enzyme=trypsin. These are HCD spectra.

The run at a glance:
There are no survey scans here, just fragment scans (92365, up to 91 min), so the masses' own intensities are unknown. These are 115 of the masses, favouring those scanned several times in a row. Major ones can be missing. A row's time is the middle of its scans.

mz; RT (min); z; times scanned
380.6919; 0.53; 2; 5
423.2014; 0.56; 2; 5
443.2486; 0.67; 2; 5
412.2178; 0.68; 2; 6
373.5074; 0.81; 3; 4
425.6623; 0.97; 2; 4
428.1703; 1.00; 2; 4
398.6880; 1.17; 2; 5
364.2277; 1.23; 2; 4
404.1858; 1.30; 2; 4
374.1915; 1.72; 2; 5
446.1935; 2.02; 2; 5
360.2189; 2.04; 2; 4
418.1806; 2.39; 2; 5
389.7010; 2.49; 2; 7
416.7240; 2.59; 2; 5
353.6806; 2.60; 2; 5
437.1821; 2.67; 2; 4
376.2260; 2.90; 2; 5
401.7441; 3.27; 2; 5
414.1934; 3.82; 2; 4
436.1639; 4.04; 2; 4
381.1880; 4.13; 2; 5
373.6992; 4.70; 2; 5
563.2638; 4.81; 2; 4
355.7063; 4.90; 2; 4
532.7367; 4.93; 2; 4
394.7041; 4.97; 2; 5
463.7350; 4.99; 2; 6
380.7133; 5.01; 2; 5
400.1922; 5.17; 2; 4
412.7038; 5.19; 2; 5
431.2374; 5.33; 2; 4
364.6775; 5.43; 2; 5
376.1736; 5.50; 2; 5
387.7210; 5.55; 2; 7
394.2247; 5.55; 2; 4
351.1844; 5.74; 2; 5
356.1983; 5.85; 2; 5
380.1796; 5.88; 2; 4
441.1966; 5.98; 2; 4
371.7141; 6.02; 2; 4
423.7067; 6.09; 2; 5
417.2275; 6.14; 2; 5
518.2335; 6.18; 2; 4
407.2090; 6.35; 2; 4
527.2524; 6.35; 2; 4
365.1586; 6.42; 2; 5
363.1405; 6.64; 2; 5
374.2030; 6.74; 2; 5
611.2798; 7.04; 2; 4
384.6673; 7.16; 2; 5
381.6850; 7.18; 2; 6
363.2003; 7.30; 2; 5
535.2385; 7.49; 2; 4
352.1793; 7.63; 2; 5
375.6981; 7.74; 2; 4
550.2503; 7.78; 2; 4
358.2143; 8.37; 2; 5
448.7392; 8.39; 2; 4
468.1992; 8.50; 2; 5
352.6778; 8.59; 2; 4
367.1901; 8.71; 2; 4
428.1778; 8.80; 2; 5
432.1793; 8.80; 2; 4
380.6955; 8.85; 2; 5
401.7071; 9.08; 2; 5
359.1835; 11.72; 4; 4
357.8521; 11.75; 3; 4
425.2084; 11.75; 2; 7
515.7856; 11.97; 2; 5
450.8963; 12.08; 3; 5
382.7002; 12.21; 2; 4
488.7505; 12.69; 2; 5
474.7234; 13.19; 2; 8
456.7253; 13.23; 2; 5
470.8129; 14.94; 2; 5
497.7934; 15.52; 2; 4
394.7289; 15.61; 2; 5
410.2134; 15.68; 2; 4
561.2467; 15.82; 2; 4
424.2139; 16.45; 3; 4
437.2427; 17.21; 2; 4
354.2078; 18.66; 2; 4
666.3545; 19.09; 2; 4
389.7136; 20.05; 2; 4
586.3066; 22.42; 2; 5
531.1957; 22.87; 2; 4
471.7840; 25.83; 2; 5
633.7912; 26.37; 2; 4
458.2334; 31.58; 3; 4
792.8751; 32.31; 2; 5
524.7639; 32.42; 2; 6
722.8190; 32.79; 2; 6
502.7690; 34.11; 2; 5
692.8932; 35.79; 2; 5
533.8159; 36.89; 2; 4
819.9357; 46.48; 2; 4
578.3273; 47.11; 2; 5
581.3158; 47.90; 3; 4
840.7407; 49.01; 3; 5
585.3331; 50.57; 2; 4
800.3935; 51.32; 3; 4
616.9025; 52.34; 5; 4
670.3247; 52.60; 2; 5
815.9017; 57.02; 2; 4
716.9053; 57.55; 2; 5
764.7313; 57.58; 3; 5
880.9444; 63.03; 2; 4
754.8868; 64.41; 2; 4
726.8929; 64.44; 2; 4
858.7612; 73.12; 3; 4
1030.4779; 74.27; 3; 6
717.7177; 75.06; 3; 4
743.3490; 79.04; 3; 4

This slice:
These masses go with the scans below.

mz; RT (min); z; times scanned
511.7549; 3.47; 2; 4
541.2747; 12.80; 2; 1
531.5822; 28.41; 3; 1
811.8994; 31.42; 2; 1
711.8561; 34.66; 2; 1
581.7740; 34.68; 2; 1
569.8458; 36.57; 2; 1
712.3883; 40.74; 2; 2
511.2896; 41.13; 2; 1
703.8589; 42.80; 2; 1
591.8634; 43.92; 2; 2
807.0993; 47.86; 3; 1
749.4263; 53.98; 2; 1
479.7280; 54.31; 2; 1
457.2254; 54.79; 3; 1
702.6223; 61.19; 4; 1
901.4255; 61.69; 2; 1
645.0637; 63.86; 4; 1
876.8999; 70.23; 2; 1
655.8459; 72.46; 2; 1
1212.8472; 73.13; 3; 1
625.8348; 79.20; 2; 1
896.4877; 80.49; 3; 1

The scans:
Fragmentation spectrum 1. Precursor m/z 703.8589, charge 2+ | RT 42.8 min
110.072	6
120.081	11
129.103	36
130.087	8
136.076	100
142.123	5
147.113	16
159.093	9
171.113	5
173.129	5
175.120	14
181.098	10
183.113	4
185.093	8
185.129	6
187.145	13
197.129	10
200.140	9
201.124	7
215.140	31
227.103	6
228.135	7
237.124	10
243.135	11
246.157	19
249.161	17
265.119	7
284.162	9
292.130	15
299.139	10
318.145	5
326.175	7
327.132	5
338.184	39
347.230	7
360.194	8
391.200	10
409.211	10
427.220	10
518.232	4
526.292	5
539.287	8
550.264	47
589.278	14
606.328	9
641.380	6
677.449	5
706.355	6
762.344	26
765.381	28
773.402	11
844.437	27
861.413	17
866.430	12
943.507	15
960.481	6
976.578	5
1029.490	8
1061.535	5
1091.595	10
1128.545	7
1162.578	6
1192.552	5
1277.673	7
Fragment matches: 175.120: y1 +R | 246.157: y2 +A | 589.278: y5 +PMD | 773.402: y7 +AL | 844.437: y8 +A | 943.507: y9 +V | 318.145: b3-H2O | 391.200: int(YQV) | 136.076: Y immonium
Sequences that fit:
#1 ATYQVAALPMDAR 0.99
Probable second peptide in the scan: LTYYTPEYQTK, charge 2, m/z 703.84; its peaks: 147.113: y1 | 215.140: b2 | 539.287: y4 | 765.381: y6 | 866.430: y7 | 1029.490: y8 | 1192.552: y9

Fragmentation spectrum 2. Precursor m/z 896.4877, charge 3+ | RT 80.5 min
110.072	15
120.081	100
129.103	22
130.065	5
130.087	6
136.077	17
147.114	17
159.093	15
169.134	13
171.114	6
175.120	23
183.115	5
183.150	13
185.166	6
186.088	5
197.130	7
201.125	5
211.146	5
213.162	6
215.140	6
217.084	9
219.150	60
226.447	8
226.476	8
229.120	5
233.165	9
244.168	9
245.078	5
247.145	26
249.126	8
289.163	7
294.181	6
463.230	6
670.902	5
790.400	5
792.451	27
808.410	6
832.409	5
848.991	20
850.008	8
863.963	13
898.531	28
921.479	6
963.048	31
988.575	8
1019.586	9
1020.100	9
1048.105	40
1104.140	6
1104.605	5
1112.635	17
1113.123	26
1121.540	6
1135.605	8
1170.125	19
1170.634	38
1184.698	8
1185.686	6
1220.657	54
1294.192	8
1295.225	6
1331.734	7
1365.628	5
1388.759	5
Fragment matches: 175.120: y1 +R | 988.575: y9 | 1184.698: y11 +PV | 670.902: y12(2+) +R | 792.451: y14(2+) +GW | 848.991: y15(2+) +L | 898.531: y16(2+) +V | 963.048: y17(2+) +E | 1019.586: y18(2+) +L | 1048.105: y19(2+) +G | 1112.635: y20(2+) +E | 1170.125: y21(2+) +D | 1220.657: y22(2+) +T | 1294.192: y23(2+) +F | 247.145: b2 +VF | 463.230: b4 +TD | 219.150: a2 | 169.134: int(PV-CO) | 171.114: int(GL) | 183.115: int(LS-H2O) | 185.166: int(VL-CO) | 197.130: int(PV) | 201.125: int(LS) | 213.162: int(VL) | 217.084: int(TD) | 229.120: int(EV) | 245.078: int(DE) | 249.126: int(FT) | 294.181: int(PVP) | 120.081: F immonium | 159.093: W immonium | 1170.634: y21(2+) isotope
Sequences that fit:
#1 VFTDEGLEVLGWRPVPFNLSVVGR selected as M+1 0.99

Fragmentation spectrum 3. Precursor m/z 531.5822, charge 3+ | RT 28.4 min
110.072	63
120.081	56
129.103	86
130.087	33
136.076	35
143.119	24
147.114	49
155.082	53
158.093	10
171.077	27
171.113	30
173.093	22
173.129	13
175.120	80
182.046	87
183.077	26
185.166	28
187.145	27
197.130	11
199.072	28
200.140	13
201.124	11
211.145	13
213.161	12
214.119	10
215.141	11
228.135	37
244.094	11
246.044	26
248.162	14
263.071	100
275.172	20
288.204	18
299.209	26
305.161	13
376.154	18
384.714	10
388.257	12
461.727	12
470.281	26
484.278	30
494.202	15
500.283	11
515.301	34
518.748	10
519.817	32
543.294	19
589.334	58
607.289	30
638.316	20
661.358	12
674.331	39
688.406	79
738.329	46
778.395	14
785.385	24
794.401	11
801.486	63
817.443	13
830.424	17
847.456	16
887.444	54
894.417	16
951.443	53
Fragment matches: 147.114: y1 +K | 248.162: y2 +T | 638.316: y6 | 785.385: y7 +F | 461.727: y8(2+) +H | 518.748: y9(2+) +N | 129.103: y1-H2O | 130.087: y1-NH3 | 183.077: b2-H2O | 173.093: a2 | 110.072: H immonium | 120.081: F immonium
Sequences that fit:
#1 EAENINHFGGEFTK 0.90

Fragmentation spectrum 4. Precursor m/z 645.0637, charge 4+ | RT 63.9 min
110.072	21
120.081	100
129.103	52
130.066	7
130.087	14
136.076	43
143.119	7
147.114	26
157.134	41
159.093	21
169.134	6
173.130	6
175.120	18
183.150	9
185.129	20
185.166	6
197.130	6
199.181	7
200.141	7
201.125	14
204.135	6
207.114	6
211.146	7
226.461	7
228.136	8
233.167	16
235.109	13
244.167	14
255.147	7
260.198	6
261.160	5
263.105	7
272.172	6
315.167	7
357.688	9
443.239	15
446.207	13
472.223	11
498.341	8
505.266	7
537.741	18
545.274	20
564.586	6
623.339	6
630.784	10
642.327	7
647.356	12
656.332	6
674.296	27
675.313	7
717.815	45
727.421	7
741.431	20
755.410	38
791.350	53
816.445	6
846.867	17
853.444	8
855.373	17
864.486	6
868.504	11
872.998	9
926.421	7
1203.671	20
Fragment matches: 175.120: y1 +R | 272.172: y2 +P | 443.239: y4 +GN | 357.688: y6(2+) +RD | 472.223: y9(2+) +GGD | 537.741: y10(2+) +M | 630.784: y11(2+) +W | 674.296: y12(2+) +S | 717.815: y13(2+) +S | 791.350: y14(2+) +F | 855.373: y15(2+) +Q | 197.130: b2 +VP | 545.274: b5 +YNA | 642.327: b6 +P | 755.410: b7 +L | 868.504: b8 +I | 255.147: y2-NH3 | 926.421: y9-NH3 | 846.867: y15-NH3(2+) | 169.134: a2 | 727.421: a7 | 183.150: int(PL-CO) | 207.114: int(FS-CO) | 211.146: int(PL) | 235.109: int(FS) | 446.207: int(PYNA) | 120.081: F immonium | 136.076: Y immonium | 159.093: W immonium
Sequences that fit:
#1 VPYNAPLIQFSSWMGGDRDGNPR 0.99

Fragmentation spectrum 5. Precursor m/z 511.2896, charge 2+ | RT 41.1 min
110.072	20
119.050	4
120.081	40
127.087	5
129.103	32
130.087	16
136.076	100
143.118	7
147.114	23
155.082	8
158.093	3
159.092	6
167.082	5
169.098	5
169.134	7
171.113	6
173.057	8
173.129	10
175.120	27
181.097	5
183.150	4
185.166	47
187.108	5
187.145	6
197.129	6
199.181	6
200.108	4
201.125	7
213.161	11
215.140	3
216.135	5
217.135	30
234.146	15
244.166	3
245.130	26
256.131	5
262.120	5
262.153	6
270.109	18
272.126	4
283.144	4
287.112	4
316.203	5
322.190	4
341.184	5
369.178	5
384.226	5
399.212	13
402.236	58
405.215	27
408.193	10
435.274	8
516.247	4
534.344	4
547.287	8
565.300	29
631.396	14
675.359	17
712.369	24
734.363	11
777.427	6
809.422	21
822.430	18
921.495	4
Fragment matches: 147.114: y1 +K | 234.146: y2 +S | 402.236: y4 +PA | 565.300: y5 +Y | 712.369: y6 +F | 809.422: y7 +P | 405.215: y7(2+) | 213.161: b2 +VL | 129.103: y1-H2O | 130.087: y1-NH3 | 216.135: y2-H2O | 384.226: y4-H2O | 547.287: y5-H2O | 185.166: a2 | 169.098: int(PA) | 217.135: int(PF-CO) | 245.130: int(PF) | 256.131: int(PAS) | 408.193: int(PFY) | 120.081: F immonium | 136.076: Y immonium
Sequences that fit:
#1 VLPFYPASK 0.99

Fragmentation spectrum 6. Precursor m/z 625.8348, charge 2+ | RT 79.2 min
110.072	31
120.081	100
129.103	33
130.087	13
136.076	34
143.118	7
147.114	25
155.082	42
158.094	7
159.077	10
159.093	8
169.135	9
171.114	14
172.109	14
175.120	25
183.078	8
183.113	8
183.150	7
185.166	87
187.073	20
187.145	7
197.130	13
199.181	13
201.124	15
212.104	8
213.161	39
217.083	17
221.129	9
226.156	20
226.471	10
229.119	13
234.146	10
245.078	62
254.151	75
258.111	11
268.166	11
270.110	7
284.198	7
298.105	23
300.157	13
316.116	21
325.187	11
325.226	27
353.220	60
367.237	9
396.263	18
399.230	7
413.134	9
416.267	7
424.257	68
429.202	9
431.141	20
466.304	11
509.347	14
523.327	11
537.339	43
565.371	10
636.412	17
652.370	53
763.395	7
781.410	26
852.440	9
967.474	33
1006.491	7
Fragment matches: nothing assigned
Sequences that fit: none found

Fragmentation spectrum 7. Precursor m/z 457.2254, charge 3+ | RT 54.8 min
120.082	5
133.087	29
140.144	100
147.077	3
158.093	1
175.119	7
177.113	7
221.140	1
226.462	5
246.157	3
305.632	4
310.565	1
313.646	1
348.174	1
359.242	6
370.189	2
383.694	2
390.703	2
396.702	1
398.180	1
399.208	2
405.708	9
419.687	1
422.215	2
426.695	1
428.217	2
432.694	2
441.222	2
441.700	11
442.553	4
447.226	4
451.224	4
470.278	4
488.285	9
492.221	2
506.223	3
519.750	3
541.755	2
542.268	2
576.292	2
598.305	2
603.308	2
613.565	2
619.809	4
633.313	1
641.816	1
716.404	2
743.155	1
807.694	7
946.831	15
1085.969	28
Fragment matches: nothing assigned
Sequences that fit: unassigned

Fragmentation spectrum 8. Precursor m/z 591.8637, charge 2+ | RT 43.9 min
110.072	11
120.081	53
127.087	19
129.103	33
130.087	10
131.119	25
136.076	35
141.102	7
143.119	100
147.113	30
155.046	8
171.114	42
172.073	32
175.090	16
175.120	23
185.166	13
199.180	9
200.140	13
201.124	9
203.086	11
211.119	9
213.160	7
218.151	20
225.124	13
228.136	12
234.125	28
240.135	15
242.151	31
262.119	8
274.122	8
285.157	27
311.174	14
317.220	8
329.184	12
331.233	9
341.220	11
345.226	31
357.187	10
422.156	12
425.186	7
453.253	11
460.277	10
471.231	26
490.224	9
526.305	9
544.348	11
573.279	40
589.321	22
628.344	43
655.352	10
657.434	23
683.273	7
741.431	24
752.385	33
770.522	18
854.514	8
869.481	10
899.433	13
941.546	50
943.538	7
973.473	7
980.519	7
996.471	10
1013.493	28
Fragment matches: 147.113: y1 +K | 218.151: y2 +A | 317.220: y3 +V | 544.348: y5 +VQ | 657.434: y6 +I | 770.522: y7 +I | 172.073: b2 +GN | 285.157: b3 +L | 526.305: b5 +QI | 129.103: y1-H2O | 130.087: y1-NH3 | 200.140: y2-H2O | 201.124: y2-NH3 | 155.046: b2-NH3
Sequences that fit:
#1 GNLQIIVQVAK 0.99

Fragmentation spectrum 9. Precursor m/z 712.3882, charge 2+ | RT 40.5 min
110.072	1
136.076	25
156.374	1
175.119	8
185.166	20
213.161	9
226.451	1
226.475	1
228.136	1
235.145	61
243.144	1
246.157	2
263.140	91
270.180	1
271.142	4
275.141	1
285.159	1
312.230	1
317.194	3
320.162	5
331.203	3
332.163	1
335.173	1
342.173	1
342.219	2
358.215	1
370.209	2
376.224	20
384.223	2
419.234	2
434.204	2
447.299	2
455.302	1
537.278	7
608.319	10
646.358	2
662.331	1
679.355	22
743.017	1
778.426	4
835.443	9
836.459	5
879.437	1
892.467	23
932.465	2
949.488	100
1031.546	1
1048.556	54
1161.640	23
Fragment matches: 175.119: y1 +R | 246.157: y2 +A | 317.194: y3 +A | 537.278: y5 +GY | 608.319: y6 +A | 679.355: y7 +A | 778.426: y8 +V | 835.443: y9 +G | 892.467: y10 +G | 949.488: y11 +G | 1048.556: y12 +V | 1161.640: y13 +I | 263.140: b2 +YV | 376.224: b3 +I | 646.358: b7 | 662.331: y7-NH3 | 932.465: y11-NH3 | 358.215: b3-H2O | 235.145: a2 | 185.166: int(VI-CO) | 213.161: int(VI) | 228.136: int(GVA) | 270.180: int(IVG) | 271.142: int(VGGG) | 285.159: int(GGVA) | 312.230: int(VIV) | 136.076: Y immonium
Sequences that fit:
#1 YVIVGGGVAAGYAAR 0.99

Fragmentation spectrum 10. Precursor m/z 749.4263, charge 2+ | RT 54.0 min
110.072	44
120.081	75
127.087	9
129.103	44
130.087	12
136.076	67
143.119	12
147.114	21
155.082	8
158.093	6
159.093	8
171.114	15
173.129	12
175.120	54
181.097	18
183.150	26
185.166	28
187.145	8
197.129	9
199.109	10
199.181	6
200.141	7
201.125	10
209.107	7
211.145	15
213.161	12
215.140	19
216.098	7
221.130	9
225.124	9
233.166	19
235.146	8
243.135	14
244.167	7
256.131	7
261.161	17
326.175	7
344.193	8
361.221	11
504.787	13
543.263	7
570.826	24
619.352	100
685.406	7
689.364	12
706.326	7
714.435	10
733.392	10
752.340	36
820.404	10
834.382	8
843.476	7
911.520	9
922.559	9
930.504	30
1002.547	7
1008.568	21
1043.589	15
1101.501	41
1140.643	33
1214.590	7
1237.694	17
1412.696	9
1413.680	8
Fragment matches: 175.120: y1 +R | 714.435: y6 | 843.476: y7 +E | 930.504: y8 +S | 1043.589: y9 +L | 1140.643: y10 +P | 570.826: y10(2+) | 1237.694: y11 +P | 619.352: y11(2+) | 261.161: b2 +IF | 158.093: y1-NH3 | 233.166: a2 | 120.081: F immonium
Sequences that fit:
#1 IFPPLSEGQQIIR 0.99

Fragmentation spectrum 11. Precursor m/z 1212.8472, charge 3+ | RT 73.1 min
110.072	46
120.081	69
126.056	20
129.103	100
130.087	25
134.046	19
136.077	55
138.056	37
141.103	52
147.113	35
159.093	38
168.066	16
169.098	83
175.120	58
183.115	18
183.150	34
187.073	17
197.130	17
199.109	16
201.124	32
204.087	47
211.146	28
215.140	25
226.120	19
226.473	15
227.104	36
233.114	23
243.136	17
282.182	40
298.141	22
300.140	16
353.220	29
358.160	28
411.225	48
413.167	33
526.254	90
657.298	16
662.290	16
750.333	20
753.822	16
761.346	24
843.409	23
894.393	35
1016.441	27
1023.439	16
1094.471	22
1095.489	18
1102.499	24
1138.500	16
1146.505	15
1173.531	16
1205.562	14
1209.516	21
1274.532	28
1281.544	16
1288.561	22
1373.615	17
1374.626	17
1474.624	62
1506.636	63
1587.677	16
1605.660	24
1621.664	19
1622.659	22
Fragment matches: 134.046: y1 +D | 233.114: y2 +V | 750.333: y6 | 894.393: y8 +GS | 1023.439: y9 +E | 1094.471: y10 +A | 1209.516: y11 +D | 1506.636: y14 +PEA | 753.822: y14(2+) | 1621.664: y15 +D | 1016.441: y19(2+) | 843.409: b8 | 1605.660: b16 | 1274.532: y24-NH3(2+) | 353.220: b4-H2O | 1587.677: b16-H2O | 282.182: int(PAL) | 298.141: int(PEA) | 358.160: int(IDE) | 411.225: int(PALE) | 413.167: int(DPEA) | 526.254: int(PALED) | 1622.659: y15 isotope
Sequences that fit:
#1 LGLSIDEDGGDAEADM[Oxidation]PALEDPEADAEGSKMEEVD 0.90

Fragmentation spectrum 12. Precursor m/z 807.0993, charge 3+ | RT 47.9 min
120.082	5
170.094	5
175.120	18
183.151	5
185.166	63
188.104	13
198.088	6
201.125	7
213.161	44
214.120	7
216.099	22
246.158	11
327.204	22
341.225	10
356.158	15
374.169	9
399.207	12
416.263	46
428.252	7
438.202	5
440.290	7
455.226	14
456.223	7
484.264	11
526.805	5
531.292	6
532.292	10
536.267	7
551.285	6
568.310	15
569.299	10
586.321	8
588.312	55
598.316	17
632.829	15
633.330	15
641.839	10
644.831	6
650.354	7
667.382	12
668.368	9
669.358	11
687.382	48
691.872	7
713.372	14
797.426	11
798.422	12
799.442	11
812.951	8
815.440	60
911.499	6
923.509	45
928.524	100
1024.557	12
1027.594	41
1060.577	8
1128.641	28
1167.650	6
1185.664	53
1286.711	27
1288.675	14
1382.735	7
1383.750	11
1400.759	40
Fragment matches: 175.120: y1 +R | 713.372: y6 | 923.509: y8 +PI | 1024.557: y9 +T | 532.292: b4 | 399.207: b6(2+) +HQ | 484.264: b8(2+) +LG | 598.316: b10(2+) +LD | 641.839: b11(2+) +S | 797.426: b14(2+) +LTP | 632.829: b11-H2O(2+) | 120.082: F immonium | 633.330: b11-H2O(2+) isotope
Sequences that fit:
#1 RLFDHQLGLDSLTPISSIHNR 0.99
Probable second peptide in the scan: IVNTGTVLQVGDGIAR, charge 2, m/z 806.96; its peaks: 213.161: b2 | 246.158: y2 | 327.204: b3 | 416.263: y4 | 428.252: b4 | 531.292: y5 | 586.321: b6 | 588.312: y6 | 687.382: y7 | 815.440: y8 | 928.524: y9 | 1027.594: y10 | 1128.641: y11 | 1185.664: y12 | 1286.711: y13 | 1400.759: y14

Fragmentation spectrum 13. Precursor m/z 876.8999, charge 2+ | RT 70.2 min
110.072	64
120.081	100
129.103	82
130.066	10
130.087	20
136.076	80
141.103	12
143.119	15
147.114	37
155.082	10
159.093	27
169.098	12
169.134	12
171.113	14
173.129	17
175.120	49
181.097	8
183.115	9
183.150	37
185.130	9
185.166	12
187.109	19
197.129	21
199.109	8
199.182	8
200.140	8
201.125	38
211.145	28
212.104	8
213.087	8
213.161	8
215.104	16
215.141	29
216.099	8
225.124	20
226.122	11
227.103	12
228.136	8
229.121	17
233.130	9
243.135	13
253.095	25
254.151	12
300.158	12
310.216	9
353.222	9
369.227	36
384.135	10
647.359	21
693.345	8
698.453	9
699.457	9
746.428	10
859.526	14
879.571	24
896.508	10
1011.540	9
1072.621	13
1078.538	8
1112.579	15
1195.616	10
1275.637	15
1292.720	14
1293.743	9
Fragment matches: 175.120: y1 +R | 369.227: y3 +PP | 896.508: y7 | 1011.540: y8 +D | 1112.579: y9 +T | 1275.637: y10 +Y | 136.076: Y immonium | 159.093: W immonium
Sequences that fit:
#1 DSGSMYTDWDILPPR 0.90

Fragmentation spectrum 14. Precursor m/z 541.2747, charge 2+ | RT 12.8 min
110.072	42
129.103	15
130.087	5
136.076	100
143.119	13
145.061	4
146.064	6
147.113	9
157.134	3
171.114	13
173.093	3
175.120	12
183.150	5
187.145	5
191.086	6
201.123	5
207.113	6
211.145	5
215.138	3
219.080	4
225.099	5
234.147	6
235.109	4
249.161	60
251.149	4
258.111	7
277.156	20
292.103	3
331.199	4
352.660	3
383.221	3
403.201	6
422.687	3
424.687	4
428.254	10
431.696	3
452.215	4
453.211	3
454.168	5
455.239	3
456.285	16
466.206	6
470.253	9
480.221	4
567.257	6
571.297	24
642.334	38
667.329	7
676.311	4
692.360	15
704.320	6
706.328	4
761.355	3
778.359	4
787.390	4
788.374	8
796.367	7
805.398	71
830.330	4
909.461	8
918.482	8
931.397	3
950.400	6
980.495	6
Fragment matches: 175.120: y1 +R | 470.253: y4 +SHA | 571.297: y5 +T | 642.334: y6 +A | 805.398: y7 +Y | 403.201: y7(2+) | 918.482: y8 +L | 277.156: b2 +YL | 787.390: y7-H2O | 788.374: y7-NH3 | 249.161: a2 | 173.093: int(AT) | 207.113: int(YA-CO) | 225.099: int(SH) | 235.109: int(YA) | 110.072: H immonium | 136.076: Y immonium
Sequences that fit:
#1 YLYATSHAR 0.99

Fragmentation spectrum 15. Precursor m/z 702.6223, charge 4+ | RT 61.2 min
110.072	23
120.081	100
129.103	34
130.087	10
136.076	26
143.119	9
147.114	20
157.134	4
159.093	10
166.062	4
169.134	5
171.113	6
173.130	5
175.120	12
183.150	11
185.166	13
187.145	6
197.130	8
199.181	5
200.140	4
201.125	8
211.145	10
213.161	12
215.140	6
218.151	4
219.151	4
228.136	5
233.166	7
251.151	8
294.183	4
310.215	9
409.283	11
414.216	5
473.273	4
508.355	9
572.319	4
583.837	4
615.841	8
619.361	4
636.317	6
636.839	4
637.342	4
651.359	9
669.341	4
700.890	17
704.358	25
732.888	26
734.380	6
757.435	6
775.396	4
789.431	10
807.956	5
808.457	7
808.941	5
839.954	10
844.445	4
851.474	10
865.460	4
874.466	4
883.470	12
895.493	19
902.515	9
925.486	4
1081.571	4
Fragment matches: 147.114: y1 +K | 636.317: y5 | 615.841: y10(2+) | 651.359: y11(2+) +A | 732.888: y12(2+) +Y | 789.431: y13(2+) +L | 839.954: y14(2+) +T | 883.470: y15(2+) +S | 197.130: b2 +VP | 310.215: b3 +I | 409.283: b4 +V | 508.355: b5 +V | 895.493: b9 | 129.103: y1-H2O | 130.087: y1-NH3 | 572.319: y5-CH4SO | 583.837: y10-CH4SO(2+) | 619.361: y11-CH4SO(2+) | 700.890: y12-CH4SO(2+) | 757.435: y13-CH4SO(2+) | 807.956: y14-CH4SO(2+) | 851.474: y15-CH4SO(2+) | 874.466: y15-H2O(2+) | 169.134: a2 | 173.130: int(VT-CO) | 183.150: int(PI-CO) | 185.166: int(IV-CO) | 187.145: int(TL-CO) | 201.125: int(VT) | 211.145: int(PI) | 213.161: int(IV) | 215.140: int(TL) | 120.081: F immonium | 136.076: Y immonium | 808.457: y14-CH4SO(2+) isotope
Sequences that fit:
#1 VPIVVTGNDFSTLYAPLIRDGRM[Oxidation]EK 0.75

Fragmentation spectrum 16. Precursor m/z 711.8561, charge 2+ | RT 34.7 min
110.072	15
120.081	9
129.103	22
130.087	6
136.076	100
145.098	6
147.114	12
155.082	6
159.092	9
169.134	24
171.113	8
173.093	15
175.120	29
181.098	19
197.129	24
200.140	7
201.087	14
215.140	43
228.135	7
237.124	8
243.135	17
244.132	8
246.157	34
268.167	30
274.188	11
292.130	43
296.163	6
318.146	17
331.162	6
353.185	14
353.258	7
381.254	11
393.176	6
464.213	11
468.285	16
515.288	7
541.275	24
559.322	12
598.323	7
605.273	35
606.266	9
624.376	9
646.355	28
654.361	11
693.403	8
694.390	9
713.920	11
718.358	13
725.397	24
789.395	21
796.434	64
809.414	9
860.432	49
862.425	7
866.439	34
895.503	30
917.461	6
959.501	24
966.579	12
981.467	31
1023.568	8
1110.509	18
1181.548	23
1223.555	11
Compared with scan 1, the neutral mass is about 15.99 Da heavier. Shared peaks include that scan's y1 and y2. Shifted by that mass: scan 1's y5 to 605.273, y7 to 789.395, y8 to 860.432, y9 to 959.501.
Fragment matches: 175.120: y1 +R | 246.157: y2 +A | 605.273: y5 +PM[Oxidation]D | 718.358: y6 +L | 789.395: y7 +A | 860.432: y8 +A | 959.501: y9 +V | 173.093: b2 +AT | 464.213: b4 +YQ | 541.275: y5-CH4SO | 654.361: y6-CH4SO | 725.397: y7-CH4SO | 796.434: y8-CH4SO | 895.503: y9-CH4SO | 1023.568: y10-CH4SO | 155.082: b2-H2O | 318.146: b3-H2O | 145.098: a2 | 393.176: int(TYQ) | 136.076: Y immonium
Sequences that fit:
#1 ATYQVAALPM[Oxidation]DAR 0.99
Probable second peptide in the scan: ELAEDGYSGVEVR, charge 2, m/z 712.34; its peaks: 243.135: b2 | 274.188: y2 | 559.322: y5 | 646.355: y6 | 809.414: y7 | 866.439: y8 | 981.467: y9 | 1110.509: y10 | 1181.548: y11

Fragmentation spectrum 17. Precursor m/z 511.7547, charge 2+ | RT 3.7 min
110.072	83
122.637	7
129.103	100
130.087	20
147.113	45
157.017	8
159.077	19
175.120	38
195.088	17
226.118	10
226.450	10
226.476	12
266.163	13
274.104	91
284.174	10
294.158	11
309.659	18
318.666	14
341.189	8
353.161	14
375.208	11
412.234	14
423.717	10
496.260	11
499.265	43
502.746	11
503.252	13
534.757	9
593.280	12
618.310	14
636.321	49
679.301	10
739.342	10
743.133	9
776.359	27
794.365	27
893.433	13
Fragment matches: 147.113: y1 +K | 284.174: y2 +H | 412.234: y4 +AG | 499.265: y5 +S | 636.321: y6 +H | 318.666: y6(2+) | 375.208: y7(2+) +I | 159.077: b2 +TG | 274.104: b3 +D | 739.342: b8 | 129.103: y1-H2O | 130.087: y1-NH3 | 266.163: y2-H2O | 618.310: y6-H2O | 309.659: y6-H2O(2+) | 423.717: y8-H2O(2+) | 502.746: precursor-H2O(2+) | 195.088: int(GH) | 353.161: int(HSAG) | 110.072: H immonium | 503.252: precursor-H2O(2+) isotope
Sequences that fit:
#1 TGDIHSAGHK 0.99

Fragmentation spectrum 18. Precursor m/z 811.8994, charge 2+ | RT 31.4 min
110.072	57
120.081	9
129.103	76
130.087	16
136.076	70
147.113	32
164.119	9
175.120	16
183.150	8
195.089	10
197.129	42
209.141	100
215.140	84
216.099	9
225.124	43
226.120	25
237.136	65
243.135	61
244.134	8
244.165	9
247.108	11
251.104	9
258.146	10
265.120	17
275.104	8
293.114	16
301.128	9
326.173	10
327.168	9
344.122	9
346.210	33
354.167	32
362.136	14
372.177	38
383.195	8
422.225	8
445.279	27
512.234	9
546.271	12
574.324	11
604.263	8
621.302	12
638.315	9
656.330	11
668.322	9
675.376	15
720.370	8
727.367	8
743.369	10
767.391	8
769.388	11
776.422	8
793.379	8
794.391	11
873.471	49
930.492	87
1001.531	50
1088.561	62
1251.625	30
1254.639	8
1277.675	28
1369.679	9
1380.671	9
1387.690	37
Fragment matches: 147.113: y1 +K | 346.210: y3 +AQ | 445.279: y4 +V | 574.324: y5 +E | 675.376: y6 +T | 776.422: y7 +T | 873.471: y8 +P | 930.492: y9 +G | 1001.531: y10 +A | 1088.561: y11 +S | 1251.625: y12 +Y | 1380.671: y13 +E | 243.135: b2 +EL | 372.177: b3 +E | 129.103: y1-H2O | 130.087: y1-NH3 | 258.146: y2-NH3 | 225.124: b2-H2O | 354.167: b3-H2O | 604.263: b5-H2O | 215.140: a2 | 216.099: int(SAG) | 226.120: int(AGP) | 251.104: int(YS) | 265.120: int(EY-CO) | 275.104: int(EY-H2O) | 293.114: int(EY) | 327.168: int(AGPT) | 136.076: Y immonium
Sequences that fit:
#1 ELEYSAGPTTEVAQK 0.99

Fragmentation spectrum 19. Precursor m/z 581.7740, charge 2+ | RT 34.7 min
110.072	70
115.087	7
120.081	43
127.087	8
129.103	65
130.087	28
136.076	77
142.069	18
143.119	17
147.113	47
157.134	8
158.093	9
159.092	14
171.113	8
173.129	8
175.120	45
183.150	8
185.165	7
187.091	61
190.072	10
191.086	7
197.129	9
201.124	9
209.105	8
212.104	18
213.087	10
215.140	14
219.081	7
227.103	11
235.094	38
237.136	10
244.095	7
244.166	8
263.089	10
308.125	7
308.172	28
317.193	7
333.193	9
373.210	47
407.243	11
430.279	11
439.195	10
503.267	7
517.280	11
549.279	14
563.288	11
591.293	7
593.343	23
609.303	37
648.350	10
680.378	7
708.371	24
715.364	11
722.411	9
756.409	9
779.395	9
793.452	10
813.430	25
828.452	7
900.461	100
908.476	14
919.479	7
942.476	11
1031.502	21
Fragment matches: 175.120: y1 +R | 317.193: y3 +AA | 430.279: y4 +L | 593.343: y5 +Y | 756.409: y6 +Y | 813.430: y7 +G | 900.461: y8 +S | 1031.502: y9 +M | 263.089: b2 +MM | 158.093: y1-NH3 | 235.094: a2 | 308.125: int(SGY) | 136.076: Y immonium
Sequences that fit:
#1 MMSGYYLAAR 0.99

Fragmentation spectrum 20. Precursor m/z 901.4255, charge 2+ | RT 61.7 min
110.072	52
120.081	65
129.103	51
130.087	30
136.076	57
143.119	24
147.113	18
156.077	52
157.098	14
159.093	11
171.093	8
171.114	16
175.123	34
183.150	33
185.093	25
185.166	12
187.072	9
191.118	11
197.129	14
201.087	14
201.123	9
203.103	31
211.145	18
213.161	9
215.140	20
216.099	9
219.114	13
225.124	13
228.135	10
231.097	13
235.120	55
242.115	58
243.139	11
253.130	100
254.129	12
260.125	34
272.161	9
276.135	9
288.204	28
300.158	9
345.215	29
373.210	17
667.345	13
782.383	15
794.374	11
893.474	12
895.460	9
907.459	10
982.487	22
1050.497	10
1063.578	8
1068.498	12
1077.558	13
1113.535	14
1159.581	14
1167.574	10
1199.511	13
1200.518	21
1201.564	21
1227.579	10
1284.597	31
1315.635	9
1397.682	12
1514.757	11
Fragment matches: 175.123: y1 +R | 1113.535: y9 | 1227.579: y10 +N | 1284.597: y11 +G | 1397.682: y12 +L | 219.114: b2 +FA | 276.135: b3 +G | 191.118: a2 | 120.081: F immonium
Sequences that fit:
#1 FAGELGNM[Oxidation]SIDEFISR 0.85

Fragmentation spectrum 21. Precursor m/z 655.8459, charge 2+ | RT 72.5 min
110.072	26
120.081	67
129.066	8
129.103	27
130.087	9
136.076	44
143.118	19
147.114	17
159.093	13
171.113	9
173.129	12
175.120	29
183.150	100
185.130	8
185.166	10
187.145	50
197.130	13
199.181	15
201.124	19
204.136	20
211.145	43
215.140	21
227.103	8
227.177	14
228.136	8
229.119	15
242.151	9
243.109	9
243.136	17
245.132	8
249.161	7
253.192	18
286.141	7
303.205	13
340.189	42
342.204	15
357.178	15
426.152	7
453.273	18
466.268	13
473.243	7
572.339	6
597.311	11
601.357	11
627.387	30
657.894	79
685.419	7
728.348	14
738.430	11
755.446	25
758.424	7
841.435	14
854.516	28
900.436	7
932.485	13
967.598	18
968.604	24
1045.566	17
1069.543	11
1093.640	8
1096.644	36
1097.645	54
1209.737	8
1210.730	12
Fragment matches: 147.114: y1 +K | 204.136: y2 +G | 303.205: y3 +V | 466.268: y4 +Y | 597.311: y5 +M | 728.348: y6 +M | 841.435: y7 +L | 1069.543: y9 +DL | 129.066: b2 +AG | 242.151: b3 +I | 357.178: b4 +D | 129.103: y1-H2O | 130.087: y1-NH3 | 136.076: Y immonium
Sequences that fit:
#1 AGIDLLMMYVGK 0.99

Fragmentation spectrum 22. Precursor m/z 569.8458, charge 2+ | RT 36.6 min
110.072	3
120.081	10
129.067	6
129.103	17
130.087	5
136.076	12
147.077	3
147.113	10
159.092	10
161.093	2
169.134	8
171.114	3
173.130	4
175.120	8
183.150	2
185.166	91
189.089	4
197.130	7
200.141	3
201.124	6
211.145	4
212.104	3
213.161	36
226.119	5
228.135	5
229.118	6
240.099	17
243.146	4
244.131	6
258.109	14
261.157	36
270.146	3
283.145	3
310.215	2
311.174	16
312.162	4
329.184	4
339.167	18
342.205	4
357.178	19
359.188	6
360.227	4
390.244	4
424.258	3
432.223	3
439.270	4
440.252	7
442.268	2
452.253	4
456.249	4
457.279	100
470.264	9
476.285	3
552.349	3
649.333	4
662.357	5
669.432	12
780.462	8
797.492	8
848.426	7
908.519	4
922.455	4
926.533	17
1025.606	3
Fragment matches: 147.113: y1 +K | 261.157: y2 +N | 360.227: y3 +V | 457.279: y4 +P | 669.432: y6 +VL | 797.492: y7 +Q | 926.533: y8 +E | 1025.606: y9 +V | 213.161: b2 +LV | 342.205: b3 +E | 470.264: b4 +Q | 129.103: y1-H2O | 130.087: y1-NH3 | 243.146: y2-H2O | 244.131: y2-NH3 | 439.270: y4-H2O | 440.252: y4-NH3 | 780.462: y7-NH3 | 908.519: y8-H2O | 452.253: b4-H2O | 185.166: a2 | 442.268: a4 | 169.134: int(PV-CO) | 183.150: int(LP-CO) | 197.130: int(PV) | 200.141: int(QV-CO) | 201.124: int(VE-CO) | 211.145: int(LP) | 228.135: int(QV) | 229.118: int(VE) | 240.099: int(EQ-H2O) | 258.109: int(EQ) | 310.215: int(VLP) | 311.174: int(PVN) | 339.167: int(VEQ-H2O) | 357.178: int(VEQ) | 424.258: int(LPVN) | 456.249: int(VEQV)
Sequences that fit:
#1 LVEQVLPVNK 0.99

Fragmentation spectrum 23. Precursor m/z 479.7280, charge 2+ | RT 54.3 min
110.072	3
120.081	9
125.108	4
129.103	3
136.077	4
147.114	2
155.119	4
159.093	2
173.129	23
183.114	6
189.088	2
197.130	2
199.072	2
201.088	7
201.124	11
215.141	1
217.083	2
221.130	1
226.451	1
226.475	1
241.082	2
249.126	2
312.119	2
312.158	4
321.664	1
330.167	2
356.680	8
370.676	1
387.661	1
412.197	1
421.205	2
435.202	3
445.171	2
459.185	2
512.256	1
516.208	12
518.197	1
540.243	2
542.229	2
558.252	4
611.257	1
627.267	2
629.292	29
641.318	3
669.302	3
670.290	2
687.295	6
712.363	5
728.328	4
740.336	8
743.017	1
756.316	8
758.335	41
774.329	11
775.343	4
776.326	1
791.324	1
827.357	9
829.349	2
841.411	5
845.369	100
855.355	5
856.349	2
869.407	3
Fragment matches: 241.082: y2 +E[Cation:Na]A | 312.119: y3 +A | 459.185: y4 +F | 516.208: y5 +G | 629.292: y6 +L | 758.335: y7 +E | 845.369: y8 +S | 201.124: b2 +LS | 330.167: b3 +E | 869.407: b8 | 827.357: y8-H2O | 183.114: b2-H2O | 312.158: b3-H2O | 173.129: a2 | 841.411: a8 | 189.088: int(SE-CO) | 199.072: int(SE-H2O) | 217.083: int(SE) | 120.081: F immonium
Sequences that fit:
#1 LSELGFAEA, carrying a sodium ion in place of a proton (+21.982 Da) at an undetermined site 0.90

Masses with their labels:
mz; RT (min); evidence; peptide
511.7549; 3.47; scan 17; TGDIHSAGHK
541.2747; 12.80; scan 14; YLYATSHAR
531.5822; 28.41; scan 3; EAENINHFGGEFTK
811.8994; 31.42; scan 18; ELEYSAGPTTEVAQK
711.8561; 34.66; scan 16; ATYQVAALPM[Oxidation]DAR
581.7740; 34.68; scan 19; MMSGYYLAAR
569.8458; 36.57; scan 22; LVEQVLPVNK
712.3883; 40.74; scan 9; YVIVGGGVAAGYAAR
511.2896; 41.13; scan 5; VLPFYPASK
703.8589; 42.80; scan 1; ATYQVAALPMDAR
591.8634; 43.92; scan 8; GNLQIIVQVAK
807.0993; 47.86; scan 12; RLFDHQLGLDSLTPISSIHNR
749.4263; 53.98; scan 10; IFPPLSEGQQIIR
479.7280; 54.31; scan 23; LSELGFAEA and a sodium ion in place of a proton (+21.982 Da), position not fixed by the fragments
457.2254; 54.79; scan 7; unknown
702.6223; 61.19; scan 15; VPIVVTGNDFSTLYAPLIRDGRM[Oxidation]EK (uncertain)
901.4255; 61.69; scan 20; FAGELGNM[Oxidation]SIDEFISR
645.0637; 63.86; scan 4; VPYNAPLIQFSSWMGGDRDGNPR
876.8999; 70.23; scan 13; DSGSMYTDWDILPPR
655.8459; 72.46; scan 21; AGIDLLMMYVGK
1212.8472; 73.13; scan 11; LGLSIDEDGGDAEADM[Oxidation]PALEDPEADAEGSKMEEVD
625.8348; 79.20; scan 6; unknown
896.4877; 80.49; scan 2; VFTDEGLEVLGWRPVPFNLSVVGR selected as M+1